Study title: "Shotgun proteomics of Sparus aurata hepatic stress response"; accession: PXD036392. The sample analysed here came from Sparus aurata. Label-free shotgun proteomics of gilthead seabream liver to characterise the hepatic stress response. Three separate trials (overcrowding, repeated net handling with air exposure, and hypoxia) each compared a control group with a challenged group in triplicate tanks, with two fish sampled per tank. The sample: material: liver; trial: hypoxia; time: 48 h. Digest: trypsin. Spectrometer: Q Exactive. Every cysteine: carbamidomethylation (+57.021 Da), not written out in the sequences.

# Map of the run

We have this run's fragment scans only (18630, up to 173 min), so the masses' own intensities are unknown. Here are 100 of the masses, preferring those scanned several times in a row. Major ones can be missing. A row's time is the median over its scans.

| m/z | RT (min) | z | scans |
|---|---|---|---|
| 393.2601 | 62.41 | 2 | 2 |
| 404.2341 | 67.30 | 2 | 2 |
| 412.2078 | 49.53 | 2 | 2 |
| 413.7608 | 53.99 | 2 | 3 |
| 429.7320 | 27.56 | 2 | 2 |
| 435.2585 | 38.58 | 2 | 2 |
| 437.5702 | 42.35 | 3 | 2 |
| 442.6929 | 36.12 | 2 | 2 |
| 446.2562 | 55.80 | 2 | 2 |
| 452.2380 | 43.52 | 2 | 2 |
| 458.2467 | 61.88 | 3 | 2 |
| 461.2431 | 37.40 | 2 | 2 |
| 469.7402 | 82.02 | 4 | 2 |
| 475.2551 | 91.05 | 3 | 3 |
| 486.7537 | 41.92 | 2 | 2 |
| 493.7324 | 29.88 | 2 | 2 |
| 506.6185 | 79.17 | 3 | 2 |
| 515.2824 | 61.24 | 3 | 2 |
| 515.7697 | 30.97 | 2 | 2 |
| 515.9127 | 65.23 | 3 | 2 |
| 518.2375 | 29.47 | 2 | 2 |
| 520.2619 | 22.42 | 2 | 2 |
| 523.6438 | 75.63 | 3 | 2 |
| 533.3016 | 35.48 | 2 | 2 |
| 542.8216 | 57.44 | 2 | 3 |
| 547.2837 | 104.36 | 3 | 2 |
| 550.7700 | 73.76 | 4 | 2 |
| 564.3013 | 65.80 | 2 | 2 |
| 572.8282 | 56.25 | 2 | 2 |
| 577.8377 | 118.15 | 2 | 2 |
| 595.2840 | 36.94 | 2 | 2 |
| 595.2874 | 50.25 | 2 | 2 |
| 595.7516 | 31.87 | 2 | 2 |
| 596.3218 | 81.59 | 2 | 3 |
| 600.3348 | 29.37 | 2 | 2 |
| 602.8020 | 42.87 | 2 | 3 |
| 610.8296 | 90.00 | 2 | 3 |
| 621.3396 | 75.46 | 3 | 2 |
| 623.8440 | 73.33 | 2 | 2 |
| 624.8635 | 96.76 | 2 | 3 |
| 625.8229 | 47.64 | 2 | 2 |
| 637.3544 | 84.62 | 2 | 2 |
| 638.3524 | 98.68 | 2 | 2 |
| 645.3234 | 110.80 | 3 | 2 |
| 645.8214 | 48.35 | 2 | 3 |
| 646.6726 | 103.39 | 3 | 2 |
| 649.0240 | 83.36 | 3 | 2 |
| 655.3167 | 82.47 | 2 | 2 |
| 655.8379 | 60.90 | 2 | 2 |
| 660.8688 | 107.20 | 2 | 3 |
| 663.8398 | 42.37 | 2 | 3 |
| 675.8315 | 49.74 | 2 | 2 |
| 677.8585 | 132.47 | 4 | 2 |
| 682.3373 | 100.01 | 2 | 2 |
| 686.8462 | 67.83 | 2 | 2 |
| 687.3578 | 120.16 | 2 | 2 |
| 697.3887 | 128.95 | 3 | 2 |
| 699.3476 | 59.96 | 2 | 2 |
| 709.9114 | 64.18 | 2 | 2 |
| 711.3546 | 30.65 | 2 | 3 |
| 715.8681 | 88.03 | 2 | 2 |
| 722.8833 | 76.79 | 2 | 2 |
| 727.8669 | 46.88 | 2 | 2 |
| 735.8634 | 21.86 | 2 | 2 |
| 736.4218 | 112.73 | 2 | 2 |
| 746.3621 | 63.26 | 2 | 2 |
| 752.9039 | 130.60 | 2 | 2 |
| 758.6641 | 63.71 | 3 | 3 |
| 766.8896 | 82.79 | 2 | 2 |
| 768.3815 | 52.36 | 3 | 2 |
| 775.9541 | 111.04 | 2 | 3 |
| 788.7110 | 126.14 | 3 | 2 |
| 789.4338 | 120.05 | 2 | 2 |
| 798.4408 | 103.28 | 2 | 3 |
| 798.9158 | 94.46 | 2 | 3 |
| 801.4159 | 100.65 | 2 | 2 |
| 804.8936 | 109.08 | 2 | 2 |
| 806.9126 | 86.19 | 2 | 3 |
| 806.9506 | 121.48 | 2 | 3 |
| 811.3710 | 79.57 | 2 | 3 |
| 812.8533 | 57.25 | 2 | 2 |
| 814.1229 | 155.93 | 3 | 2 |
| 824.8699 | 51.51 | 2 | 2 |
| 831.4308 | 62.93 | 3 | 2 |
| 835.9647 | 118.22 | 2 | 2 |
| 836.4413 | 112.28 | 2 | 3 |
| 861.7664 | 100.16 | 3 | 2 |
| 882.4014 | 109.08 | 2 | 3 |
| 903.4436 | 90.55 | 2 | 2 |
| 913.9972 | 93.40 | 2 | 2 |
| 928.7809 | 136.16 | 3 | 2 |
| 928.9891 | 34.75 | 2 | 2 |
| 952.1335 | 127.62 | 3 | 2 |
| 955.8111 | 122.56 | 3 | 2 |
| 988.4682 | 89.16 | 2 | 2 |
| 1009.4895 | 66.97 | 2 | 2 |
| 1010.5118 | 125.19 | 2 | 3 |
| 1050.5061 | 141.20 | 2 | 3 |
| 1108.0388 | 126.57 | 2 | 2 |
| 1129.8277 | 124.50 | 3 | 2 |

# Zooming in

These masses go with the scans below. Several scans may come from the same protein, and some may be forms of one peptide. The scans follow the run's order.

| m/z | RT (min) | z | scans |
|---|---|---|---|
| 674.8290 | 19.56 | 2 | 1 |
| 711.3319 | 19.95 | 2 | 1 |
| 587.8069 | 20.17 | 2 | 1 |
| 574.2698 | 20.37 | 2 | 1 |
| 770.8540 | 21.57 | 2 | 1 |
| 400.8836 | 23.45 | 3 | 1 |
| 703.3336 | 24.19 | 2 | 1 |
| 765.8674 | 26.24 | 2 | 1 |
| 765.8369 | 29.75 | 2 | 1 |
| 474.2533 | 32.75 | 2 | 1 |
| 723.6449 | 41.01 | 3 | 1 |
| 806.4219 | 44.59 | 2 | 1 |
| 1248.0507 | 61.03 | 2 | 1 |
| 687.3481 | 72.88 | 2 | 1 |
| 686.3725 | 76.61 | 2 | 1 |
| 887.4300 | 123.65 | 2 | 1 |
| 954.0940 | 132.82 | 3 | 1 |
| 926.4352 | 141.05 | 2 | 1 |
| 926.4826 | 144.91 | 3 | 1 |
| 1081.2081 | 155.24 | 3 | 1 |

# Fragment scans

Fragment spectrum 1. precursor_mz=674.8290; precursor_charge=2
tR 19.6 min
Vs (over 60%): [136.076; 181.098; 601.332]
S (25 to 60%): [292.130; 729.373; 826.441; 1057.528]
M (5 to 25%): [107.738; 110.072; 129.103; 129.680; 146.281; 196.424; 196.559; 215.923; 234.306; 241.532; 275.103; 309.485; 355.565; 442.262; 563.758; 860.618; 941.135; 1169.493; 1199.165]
Matched peaks:
| m/z | ion |
|---|---|
| 601.332 | y6 |
| 826.441 | y8 |
| 1057.528 | y11 |
| 292.130 | b2 |
| 129.103 | y1-H2O |
| 275.103 | b2-NH3 |
| 136.076 | imm Y |
ID: YQSGSPQPSAAQK
Match confidence: high
Other possibilities: none close

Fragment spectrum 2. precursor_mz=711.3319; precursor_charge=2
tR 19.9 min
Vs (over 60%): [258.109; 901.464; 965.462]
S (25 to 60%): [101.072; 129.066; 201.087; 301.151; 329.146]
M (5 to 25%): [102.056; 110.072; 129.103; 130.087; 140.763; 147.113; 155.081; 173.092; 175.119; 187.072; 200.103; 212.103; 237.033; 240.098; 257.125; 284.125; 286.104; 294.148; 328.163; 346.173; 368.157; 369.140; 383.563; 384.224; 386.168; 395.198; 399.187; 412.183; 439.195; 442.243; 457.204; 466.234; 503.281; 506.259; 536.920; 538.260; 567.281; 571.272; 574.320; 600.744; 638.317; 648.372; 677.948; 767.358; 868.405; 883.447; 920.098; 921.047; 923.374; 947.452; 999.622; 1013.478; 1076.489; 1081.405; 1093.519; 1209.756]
Matched peaks:
| m/z | ion |
|---|---|
| 147.113 | y1 |
| 294.148 | y2 |
| 395.198 | y3 |
| 466.234 | y4 |
| 567.281 | y5 |
| 638.317 | y6 |
| 767.358 | y7 |
| 868.405 | y8 |
| 965.462 | y9 |
| 1093.519 | y10 |
| 201.087 | b2 |
| 258.109 | b3 |
| 329.146 | b4 |
| 457.204 | b5 |
| 129.103 | y1-H2O |
| 130.087 | y1-NH3 |
| 503.281 | y5-CH4SO |
| 574.320 | y6-CH4SO |
| 901.464 | y9-CH4SO |
| 947.452 | y9-H2O |
| 1076.489 | y10-NH3 |
| 538.260 | y10-H2O++ |
| 240.098 | b3-H2O |
| 439.195 | b5-H2O |
| 173.092 | a2 |
| 301.151 | a4 |
| 129.066 | GA internal |
| 187.072 | EG internal |
| 200.103 | AQ internal |
| 257.125 | GAQ internal |
| 386.168 | EGAQ internal |
| 399.187 | PTEA internal |
| 571.272 | PTEATA internal |
| 101.072 | imm Q |
| 102.056 | imm E |
ID: AEGAQPTEATATM[Oxidation]K
Match confidence: very high
Other possibilities: none close

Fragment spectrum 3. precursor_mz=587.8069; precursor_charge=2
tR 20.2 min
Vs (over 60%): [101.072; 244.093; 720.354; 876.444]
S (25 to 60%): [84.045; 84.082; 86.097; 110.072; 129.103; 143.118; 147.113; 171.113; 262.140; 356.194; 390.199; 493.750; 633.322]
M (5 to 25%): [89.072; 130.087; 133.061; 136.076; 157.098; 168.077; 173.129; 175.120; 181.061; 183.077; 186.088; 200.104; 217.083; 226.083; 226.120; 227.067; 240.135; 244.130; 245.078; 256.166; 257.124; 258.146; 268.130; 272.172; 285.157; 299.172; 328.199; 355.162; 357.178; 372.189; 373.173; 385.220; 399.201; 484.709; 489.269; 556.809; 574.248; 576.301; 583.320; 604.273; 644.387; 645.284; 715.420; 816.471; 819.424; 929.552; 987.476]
Matched peaks:
| m/z | ion |
|---|---|
| 147.113 | y1 |
| 262.140 | y2 |
| 390.199 | y3 |
| 489.269 | y4 |
| 576.301 | y5 |
| 633.322 | y6 |
| 720.354 | y7 |
| 819.424 | y8 |
| 876.444 | y9 |
| 171.113 | b2 |
| 299.172 | b3 |
| 356.194 | b4 |
| 129.103 | y1-H2O |
| 130.087 | y1-NH3 |
| 244.130 | y2-H2O |
| 372.189 | y3-H2O |
| 373.173 | y3-NH3 |
| 987.476 | y10-NH3 |
| 493.750 | y10-H2O++ |
| 143.118 | a2 |
| 328.199 | a4 |
| 157.098 | GV internal |
| 186.088 | QG internal |
| 200.104 | AQ internal |
| 244.093 | QD internal |
| 257.124 | AQG internal |
| 285.157 | QGV internal |
| 84.045 | imm Q-NH3 |
| 84.082 | imm K-NH3 |
| 101.072 | imm Q |
ID: VAQGVSGSVQDK
Match confidence: very high
Other possibilities: none close

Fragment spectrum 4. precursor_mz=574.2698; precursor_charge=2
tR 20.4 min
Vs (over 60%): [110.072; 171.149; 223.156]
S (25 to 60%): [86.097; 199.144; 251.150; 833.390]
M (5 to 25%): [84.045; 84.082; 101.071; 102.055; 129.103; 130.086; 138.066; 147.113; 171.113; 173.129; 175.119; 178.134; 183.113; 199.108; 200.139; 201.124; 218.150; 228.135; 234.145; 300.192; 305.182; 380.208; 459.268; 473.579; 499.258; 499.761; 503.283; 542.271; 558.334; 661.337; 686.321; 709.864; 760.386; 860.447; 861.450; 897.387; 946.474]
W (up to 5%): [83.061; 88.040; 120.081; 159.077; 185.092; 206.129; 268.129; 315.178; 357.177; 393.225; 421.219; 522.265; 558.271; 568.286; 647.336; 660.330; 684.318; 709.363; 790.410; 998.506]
Matched peaks:
| m/z | ion |
|---|---|
| 175.119 | y1 |
| 897.387 | y7 |
| 251.150 | b2 |
| 315.178 | y3-CH4SO |
| 686.321 | y6-CH4SO |
| 833.390 | y7-CH4SO |
| 946.474 | y8-CH4SO |
| 380.208 | b3-H2O |
| 223.156 | a2 |
| 542.271 | p-CH4SO++ |
| 84.045 | imm E-H2O |
| 86.097 | imm L/I |
| 101.071 | imm Q |
| 102.055 | imm E |
| 110.072 | imm H |
| 120.081 | imm F |
ID: HIFQNEGM[Oxidation]R
Match confidence: high
Other possibilities: none close
Looks chimeric with: VVTPSVHHGGVGSPTSAK (3+, m/z 572.97): y1 147.113, b2 199.144, y2 218.150, b3 300.192, y3 305.182, y5 503.283, y7 647.336, y10 860.447

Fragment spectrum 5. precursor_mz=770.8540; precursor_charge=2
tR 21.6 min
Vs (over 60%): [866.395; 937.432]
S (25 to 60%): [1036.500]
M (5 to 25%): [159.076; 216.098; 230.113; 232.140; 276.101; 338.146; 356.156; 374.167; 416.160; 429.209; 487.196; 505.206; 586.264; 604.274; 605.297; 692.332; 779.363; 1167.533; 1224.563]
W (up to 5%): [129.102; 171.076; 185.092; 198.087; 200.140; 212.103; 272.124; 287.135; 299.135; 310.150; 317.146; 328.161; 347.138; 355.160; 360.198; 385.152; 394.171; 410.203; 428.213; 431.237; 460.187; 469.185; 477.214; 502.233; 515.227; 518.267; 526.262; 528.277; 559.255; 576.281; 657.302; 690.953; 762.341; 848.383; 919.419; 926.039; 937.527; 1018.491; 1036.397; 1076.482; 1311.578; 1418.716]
Matched peaks:
| m/z | ion |
|---|---|
| 232.140 | y2 |
| 360.198 | y3 |
| 431.237 | y4 |
| 518.267 | y5 |
| 605.297 | y6 |
| 692.332 | y7 |
| 779.363 | y8 |
| 866.395 | y9 |
| 937.432 | y10 |
| 1036.500 | y11 |
| 1167.533 | y12 |
| 1224.563 | y13 |
| 159.076 | b2 |
| 230.113 | b3 |
| 317.146 | b4 |
| 374.167 | b5 |
| 505.206 | b6 |
| 604.274 | b7 |
| 762.341 | b9 |
| 848.383 | y9-H2O |
| 919.419 | y10-H2O |
| 1018.491 | y11-H2O |
| 212.103 | b3-H2O |
| 299.135 | b4-H2O |
| 356.156 | b5-H2O |
| 487.196 | b6-H2O |
| 586.264 | b7-H2O |
| 657.302 | b8-H2O |
| 477.214 | a6 |
| 576.281 | a7 |
| 198.087 | GAS-H2O internal |
| 216.098 | GAS internal |
| 276.101 | SGM internal |
| 287.135 | SAQ internal |
| 347.138 | ASGM internal |
ID: TGASGMVASSSSSAQGR
Match confidence: very high
Other possibilities: none close

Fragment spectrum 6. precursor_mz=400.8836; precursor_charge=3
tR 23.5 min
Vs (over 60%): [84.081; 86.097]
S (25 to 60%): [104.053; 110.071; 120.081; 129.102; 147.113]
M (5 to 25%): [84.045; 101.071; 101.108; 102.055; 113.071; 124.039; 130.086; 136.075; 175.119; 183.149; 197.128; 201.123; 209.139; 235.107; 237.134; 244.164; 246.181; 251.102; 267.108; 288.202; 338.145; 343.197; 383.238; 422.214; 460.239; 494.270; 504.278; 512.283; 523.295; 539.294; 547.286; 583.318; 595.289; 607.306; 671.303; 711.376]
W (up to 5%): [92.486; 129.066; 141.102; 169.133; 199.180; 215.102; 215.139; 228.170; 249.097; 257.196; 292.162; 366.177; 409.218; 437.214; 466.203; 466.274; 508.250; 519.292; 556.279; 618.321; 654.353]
Matched peaks:
| m/z | ion |
|---|---|
| 147.113 | y1 |
| 246.181 | y2 |
| 383.238 | y3 |
| 512.283 | y4 |
| 583.318 | y5 |
| 292.162 | y5++ |
| 654.353 | y6 |
| 711.376 | y7 |
| 228.170 | b2 |
| 343.197 | b3 |
| 547.286 | b5 |
| 618.321 | b6 |
| 129.102 | y1-H2O |
| 130.086 | y1-NH3 |
| 494.270 | y4-H2O |
| 101.108 | a1 |
| 519.292 | a5 |
| 338.145 | AEH internal |
| 366.177 | EHV internal |
| 437.214 | AEHV internal |
| 84.045 | imm E-H2O |
| 84.081 | imm K-NH3 |
| 102.055 | imm E |
| 110.071 | imm H |
| 120.081 | imm F |
ID: KVDFGAAEHVK
Match confidence: very high
Other possibilities: none close

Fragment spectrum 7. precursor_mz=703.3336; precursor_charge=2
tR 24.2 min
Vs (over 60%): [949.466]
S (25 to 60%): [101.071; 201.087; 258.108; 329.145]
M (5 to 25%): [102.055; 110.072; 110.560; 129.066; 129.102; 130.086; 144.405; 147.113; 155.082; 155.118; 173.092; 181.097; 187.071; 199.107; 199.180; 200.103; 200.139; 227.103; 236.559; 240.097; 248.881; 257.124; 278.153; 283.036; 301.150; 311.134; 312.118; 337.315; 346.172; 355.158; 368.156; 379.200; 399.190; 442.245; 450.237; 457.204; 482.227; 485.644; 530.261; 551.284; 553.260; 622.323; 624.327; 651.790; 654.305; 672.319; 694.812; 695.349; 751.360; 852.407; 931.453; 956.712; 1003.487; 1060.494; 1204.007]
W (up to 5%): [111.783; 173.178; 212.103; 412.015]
Against scan 2, the neutral mass is about 16.00 Da lighter. Shared peaks include that scan's b2, b3, b4, b5 and y1. Shifted by that mass: scan 2's y2 to 278.153, y3 to 379.200, y4 to 450.237, y5 to 551.284, y6 to 622.323.
Matched peaks:
| m/z | ion |
|---|---|
| 147.113 | y1 |
| 278.153 | y2 |
| 379.200 | y3 |
| 450.237 | y4 |
| 551.284 | y5 |
| 622.323 | y6 |
| 751.360 | y7 |
| 852.407 | y8 |
| 949.466 | y9 |
| 201.087 | b2 |
| 258.108 | b3 |
| 329.145 | b4 |
| 457.204 | b5 |
| 129.102 | y1-H2O |
| 130.086 | y1-NH3 |
| 931.453 | y9-H2O |
| 1060.494 | y10-NH3 |
| 530.261 | y10-H2O++ |
| 240.097 | b3-H2O |
| 311.134 | b4-H2O |
| 173.092 | a2 |
| 301.150 | a4 |
| 129.066 | GA internal |
| 181.097 | PT-H2O internal |
| 187.071 | EG internal |
| 199.107 | PT internal |
| 200.103 | AQ internal |
| 257.124 | GAQ internal |
| 399.190 | PTEA internal |
| 101.071 | imm Q |
| 102.055 | imm E |
ID: AEGAQPTEATATMK
Match confidence: very high
Other possibilities: none close

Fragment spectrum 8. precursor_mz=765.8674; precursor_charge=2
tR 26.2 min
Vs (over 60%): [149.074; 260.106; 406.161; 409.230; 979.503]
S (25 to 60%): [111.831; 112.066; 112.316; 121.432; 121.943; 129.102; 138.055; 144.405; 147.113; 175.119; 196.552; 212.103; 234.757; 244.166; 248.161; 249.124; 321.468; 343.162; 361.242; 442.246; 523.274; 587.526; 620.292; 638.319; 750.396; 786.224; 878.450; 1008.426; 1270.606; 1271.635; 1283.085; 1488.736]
Matched peaks:
| m/z | ion |
|---|---|
| 175.119 | y1 |
| 409.230 | y3 |
| 523.274 | y4 |
| 750.396 | y6 |
| 878.450 | y7 |
| 979.503 | y8 |
| 1270.606 | y10 |
| 260.106 | b2 |
| 620.292 | y5-NH3 |
ID: MQYQTQLNNPHR picked at isotope +1
Match confidence: very high
Other possibilities: none close

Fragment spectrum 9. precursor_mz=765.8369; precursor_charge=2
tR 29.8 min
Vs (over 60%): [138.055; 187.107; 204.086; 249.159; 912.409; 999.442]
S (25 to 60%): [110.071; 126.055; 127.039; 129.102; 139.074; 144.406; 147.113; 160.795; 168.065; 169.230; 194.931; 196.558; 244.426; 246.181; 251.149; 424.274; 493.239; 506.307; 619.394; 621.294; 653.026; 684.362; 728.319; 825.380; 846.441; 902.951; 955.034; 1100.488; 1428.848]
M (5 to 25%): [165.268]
Matched peaks:
| m/z | ion |
|---|---|
| 493.239 | y5 |
| 621.294 | y6 |
| 825.380 | y8 |
| 912.409 | y9 |
| 999.442 | y10 |
| 1100.488 | y11 |
| 187.107 | a2 |
ID: DVDTTSSGFQGSSSR
Match confidence: high
Other possibilities: none close

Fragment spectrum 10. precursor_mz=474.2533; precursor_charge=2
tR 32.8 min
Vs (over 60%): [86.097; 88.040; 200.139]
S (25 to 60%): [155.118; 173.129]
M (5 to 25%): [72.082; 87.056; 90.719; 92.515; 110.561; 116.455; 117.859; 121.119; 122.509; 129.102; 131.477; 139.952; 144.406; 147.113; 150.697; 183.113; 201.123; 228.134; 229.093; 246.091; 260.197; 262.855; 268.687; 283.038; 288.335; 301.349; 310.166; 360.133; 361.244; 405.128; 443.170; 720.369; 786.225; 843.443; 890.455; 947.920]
Matched peaks: nothing assigned
ID: unidentified

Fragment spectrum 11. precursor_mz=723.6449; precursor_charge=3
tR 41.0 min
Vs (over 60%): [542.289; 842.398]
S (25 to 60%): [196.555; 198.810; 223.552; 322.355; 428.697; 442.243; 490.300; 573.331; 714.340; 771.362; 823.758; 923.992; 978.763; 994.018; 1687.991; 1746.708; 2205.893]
Matched peaks:
| m/z | ion |
|---|---|
| 542.289 | y5 |
| 714.340 | y7 |
| 771.362 | y8 |
| 842.398 | y9 |
ID: NSTSESFSESGDVAGGDPNSPK
Match confidence: low
Other possibilities: none close

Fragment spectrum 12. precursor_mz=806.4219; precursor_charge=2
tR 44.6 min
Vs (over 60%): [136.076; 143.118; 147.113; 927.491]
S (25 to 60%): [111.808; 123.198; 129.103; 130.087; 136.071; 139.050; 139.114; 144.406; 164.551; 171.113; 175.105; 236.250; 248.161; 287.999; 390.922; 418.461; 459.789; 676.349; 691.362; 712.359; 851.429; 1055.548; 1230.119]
Matched peaks:
| m/z | ion |
|---|---|
| 147.113 | y1 |
| 248.161 | y2 |
| 691.362 | y6 |
| 927.491 | y8 |
| 1055.548 | y9 |
| 171.113 | b2 |
| 129.103 | y1-H2O |
| 130.087 | y1-NH3 |
| 712.359 | y13-H2O++ |
| 143.118 | a2 |
ID: AVEGSLQHVVNETTK
Match confidence: high
Other possibilities: none close

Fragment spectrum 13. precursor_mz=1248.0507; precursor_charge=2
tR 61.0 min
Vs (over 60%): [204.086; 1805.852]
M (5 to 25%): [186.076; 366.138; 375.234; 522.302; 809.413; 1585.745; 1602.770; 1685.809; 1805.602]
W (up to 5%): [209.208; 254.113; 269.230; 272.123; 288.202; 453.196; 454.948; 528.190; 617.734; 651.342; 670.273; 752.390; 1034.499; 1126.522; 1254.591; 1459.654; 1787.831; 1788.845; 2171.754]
Matched peaks:
| m/z | ion |
|---|---|
| 288.202 | y2 |
| 375.234 | y3 |
| 522.302 | y4 |
| 651.342 | y5 |
| 752.390 | y6 |
| 809.413 | y7 |
| 453.196 | b4 |
| 272.123 | b3-H2O |
| 186.076 | HexNAc-H2O |
| 204.086 | HexNAc |
| 366.138 | HexHexNAc |
| 528.190 | Hex2HexNAc |
| 1602.770 | Y0 |
| 1805.852 | Y1 |
ID: STTYVQN[Glycan:HexNAc2Hex3]GTEFSIR
Match confidence: high
Other possibilities: none close

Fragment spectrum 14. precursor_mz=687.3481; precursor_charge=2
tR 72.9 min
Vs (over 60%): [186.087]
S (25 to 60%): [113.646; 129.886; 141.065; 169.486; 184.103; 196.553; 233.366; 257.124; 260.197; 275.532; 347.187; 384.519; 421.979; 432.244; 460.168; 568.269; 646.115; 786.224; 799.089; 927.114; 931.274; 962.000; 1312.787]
Matched peaks:
| m/z | ion |
|---|---|
| 260.197 | y2 |
| 432.244 | y4 |
| 186.087 | b2 |
| 257.124 | b3 |
| 460.168 | TQDD internal |
ID: ANATQDDIIGDLK
Match confidence: high
Other possibilities: none close

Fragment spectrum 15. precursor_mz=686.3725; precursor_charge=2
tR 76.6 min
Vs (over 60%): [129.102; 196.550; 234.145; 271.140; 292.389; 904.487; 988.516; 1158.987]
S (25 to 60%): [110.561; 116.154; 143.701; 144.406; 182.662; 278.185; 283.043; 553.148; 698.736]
Matched peaks:
| m/z | ion |
|---|---|
| 234.145 | y2 |
| 988.516 | y8 |
| 271.140 | b3 |
| 129.102 | y1-H2O |
ID: NGVISWLRPDSK
Match confidence: high
Other possibilities: none close

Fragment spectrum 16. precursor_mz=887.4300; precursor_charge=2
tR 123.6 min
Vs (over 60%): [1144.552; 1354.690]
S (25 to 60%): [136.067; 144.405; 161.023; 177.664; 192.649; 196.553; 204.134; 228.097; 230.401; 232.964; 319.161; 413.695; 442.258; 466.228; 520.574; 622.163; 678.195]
Matched peaks:
| m/z | ion |
|---|---|
| 204.134 | y2 |
| 319.161 | y3 |
| 466.228 | y4 |
| 1144.552 | y10 |
| 1354.690 | y12 |
| 228.097 | b3-H2O |
ID: ASSSSPLSLTYDVFDGK
Match confidence: high
Other possibilities: none close

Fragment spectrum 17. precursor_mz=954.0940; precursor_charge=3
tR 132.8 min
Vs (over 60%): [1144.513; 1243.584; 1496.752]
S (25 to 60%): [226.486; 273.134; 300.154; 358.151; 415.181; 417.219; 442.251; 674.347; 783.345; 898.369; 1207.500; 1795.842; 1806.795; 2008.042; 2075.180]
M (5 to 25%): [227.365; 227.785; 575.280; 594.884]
Matched peaks:
| m/z | ion |
|---|---|
| 417.219 | y3 |
| 783.345 | y6 |
| 898.369 | y7 |
| 1144.513 | y9 |
| 1243.584 | y10 |
| 1795.842 | y16 |
| 358.151 | b3 |
| 273.134 | a2 |
ID: NWGEGWGFMPNGNAVVFVDNHDNQR
Match confidence: high
Other possibilities: none close

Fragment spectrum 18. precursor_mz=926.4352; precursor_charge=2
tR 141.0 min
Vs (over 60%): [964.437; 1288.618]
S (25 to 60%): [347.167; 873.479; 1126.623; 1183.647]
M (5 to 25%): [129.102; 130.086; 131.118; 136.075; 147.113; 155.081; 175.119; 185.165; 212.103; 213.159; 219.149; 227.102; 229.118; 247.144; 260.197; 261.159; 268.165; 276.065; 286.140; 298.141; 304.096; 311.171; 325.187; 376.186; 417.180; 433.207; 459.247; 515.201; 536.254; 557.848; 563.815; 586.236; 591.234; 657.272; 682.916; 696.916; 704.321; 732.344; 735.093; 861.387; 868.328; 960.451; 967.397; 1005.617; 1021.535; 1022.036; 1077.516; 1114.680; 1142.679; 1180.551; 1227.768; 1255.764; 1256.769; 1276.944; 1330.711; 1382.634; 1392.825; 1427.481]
Matched peaks:
| m/z | ion |
|---|---|
| 175.119 | y1 |
| 347.167 | y3 |
| 591.234 | y5 |
| 704.321 | y6 |
| 964.437 | y8 |
| 1077.516 | y9 |
| 1288.618 | y11 |
| 417.180 | b4 |
| 304.096 | GMD internal |
| 325.187 | PNL internal |
| 136.075 | imm Y |
ID: LGMDFPNLPYLEDGDR
Match confidence: very high
Other possibilities: none close
Looks chimeric with: FVEFFGPGVAQLSIADR (2+, m/z 926.98): b2 247.144, b3 376.186, y8 873.479, y11 1126.623, y12 1183.647, y13 1330.711

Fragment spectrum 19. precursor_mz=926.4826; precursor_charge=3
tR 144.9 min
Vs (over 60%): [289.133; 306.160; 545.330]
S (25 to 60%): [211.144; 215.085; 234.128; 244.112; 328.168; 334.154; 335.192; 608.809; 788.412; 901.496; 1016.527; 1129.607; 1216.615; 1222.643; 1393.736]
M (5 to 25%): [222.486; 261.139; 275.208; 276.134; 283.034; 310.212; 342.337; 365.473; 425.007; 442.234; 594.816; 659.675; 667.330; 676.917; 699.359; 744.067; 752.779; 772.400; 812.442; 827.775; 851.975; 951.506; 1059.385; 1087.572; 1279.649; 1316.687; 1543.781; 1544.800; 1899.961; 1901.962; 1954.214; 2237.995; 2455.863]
Matched peaks:
| m/z | ion |
|---|---|
| 335.192 | y3 |
| 545.330 | y5 |
| 788.412 | y8 |
| 901.496 | y9 |
| 1016.527 | y10 |
| 1129.607 | y11 |
| 1222.643 | y23++ |
| 334.154 | b2 |
| 306.160 | a2 |
ID: WFPGGSRPFIFQEVIDLGGEPITSK
Match confidence: high
Other possibilities: none close

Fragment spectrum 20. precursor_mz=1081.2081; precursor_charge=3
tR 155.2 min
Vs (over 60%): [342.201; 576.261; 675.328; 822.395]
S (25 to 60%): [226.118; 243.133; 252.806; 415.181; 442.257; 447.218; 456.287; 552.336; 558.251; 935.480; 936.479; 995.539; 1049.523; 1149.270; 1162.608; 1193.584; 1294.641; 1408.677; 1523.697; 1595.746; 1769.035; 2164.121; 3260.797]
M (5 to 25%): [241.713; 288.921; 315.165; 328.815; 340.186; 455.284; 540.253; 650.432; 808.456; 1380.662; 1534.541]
Matched peaks:
| m/z | ion |
|---|---|
| 447.218 | y4 |
| 576.261 | y5 |
| 675.328 | y6 |
| 822.395 | y7 |
| 935.480 | y8 |
| 1049.523 | y9 |
| 1162.608 | y10 |
| 1408.677 | y12 |
| 1523.697 | y13 |
| 342.201 | b3 |
| 455.284 | b4 |
| 552.336 | b5 |
| 995.539 | b9 |
| 315.165 | y3-H2O |
| 558.251 | y5-H2O |
| 226.118 | PQ internal |
| 243.133 | LE internal |
| 340.186 | ELP internal |
| 415.181 | LADD internal |
| 540.253 | PQWQ internal |
| 936.479 | y8 13C |
ID: VLELPIENSPQWQLADDMLNLFVENEGK
Match confidence: high
Other possibilities: none close

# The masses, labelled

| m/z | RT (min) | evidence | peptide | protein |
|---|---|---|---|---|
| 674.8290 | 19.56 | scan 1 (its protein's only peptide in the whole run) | YQSGSPQPSAAQK | TIMM21 (rests on one peptide) |
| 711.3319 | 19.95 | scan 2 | AEGAQPTEATATM[Oxidation]K | pum2 |
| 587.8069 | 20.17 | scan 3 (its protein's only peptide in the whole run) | VAQGVSGSVQDK | a variant or close relative of IMPDH2 (rests on one peptide) |
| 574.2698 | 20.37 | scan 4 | HIFQNEGM[Oxidation]R | UCP1 |
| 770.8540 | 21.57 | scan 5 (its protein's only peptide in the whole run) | TGASGMVASSSSSAQGR | UBL4A (rests on one peptide) |
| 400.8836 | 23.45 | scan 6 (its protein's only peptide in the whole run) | KVDFGAAEHVK | UQCRC2 (rests on one peptide) |
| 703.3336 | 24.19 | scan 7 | AEGAQPTEATATMK | pum2 |
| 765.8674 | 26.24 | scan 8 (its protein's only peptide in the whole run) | MQYQTQLNNPHR picked at isotope +1 | NDUFB4 (rests on one peptide) |
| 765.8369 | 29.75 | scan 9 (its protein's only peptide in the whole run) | DVDTTSSGFQGSSSR | prrc2a (rests on one peptide) |
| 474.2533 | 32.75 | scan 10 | unknown | - |
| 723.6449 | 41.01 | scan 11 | NSTSESFSESGDVAGGDPNSPK (uncertain) | pdcd4a, if the peptide is right |
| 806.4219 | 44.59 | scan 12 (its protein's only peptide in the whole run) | AVEGSLQHVVNETTK | MTCH2 (rests on one peptide) |
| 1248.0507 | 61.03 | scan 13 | STTYVQN[Glycan:HexNAc2Hex3]GTEFSIR | napsa |
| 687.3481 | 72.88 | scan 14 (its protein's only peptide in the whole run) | ANATQDDIIGDLK | NQO2 (rests on one peptide) |
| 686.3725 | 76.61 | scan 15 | NGVISWLRPDSK | MAT1A |
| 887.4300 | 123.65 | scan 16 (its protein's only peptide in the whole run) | ASSSSPLSLTYDVFDGK | ABHD11 (rests on one peptide) |
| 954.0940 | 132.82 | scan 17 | NWGEGWGFMPNGNAVVFVDNHDNQR | Alpha-amylase (A0A671YDE8) |
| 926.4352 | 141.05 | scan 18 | LGMDFPNLPYLEDGDR | GSTM3 |
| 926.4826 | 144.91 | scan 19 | WFPGGSRPFIFQEVIDLGGEPITSK | Alpha-amylase (A0A671YDE8) |
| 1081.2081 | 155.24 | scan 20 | VLELPIENSPQWQLADDMLNLFVENEGK | HSPA4 |

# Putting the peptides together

- Scans 17 and 19: 2 peptides of Alpha-amylase (LOC115571918, A0A671YDE8). These scans cover residues 258-282 and 316-340 of its 534 residues.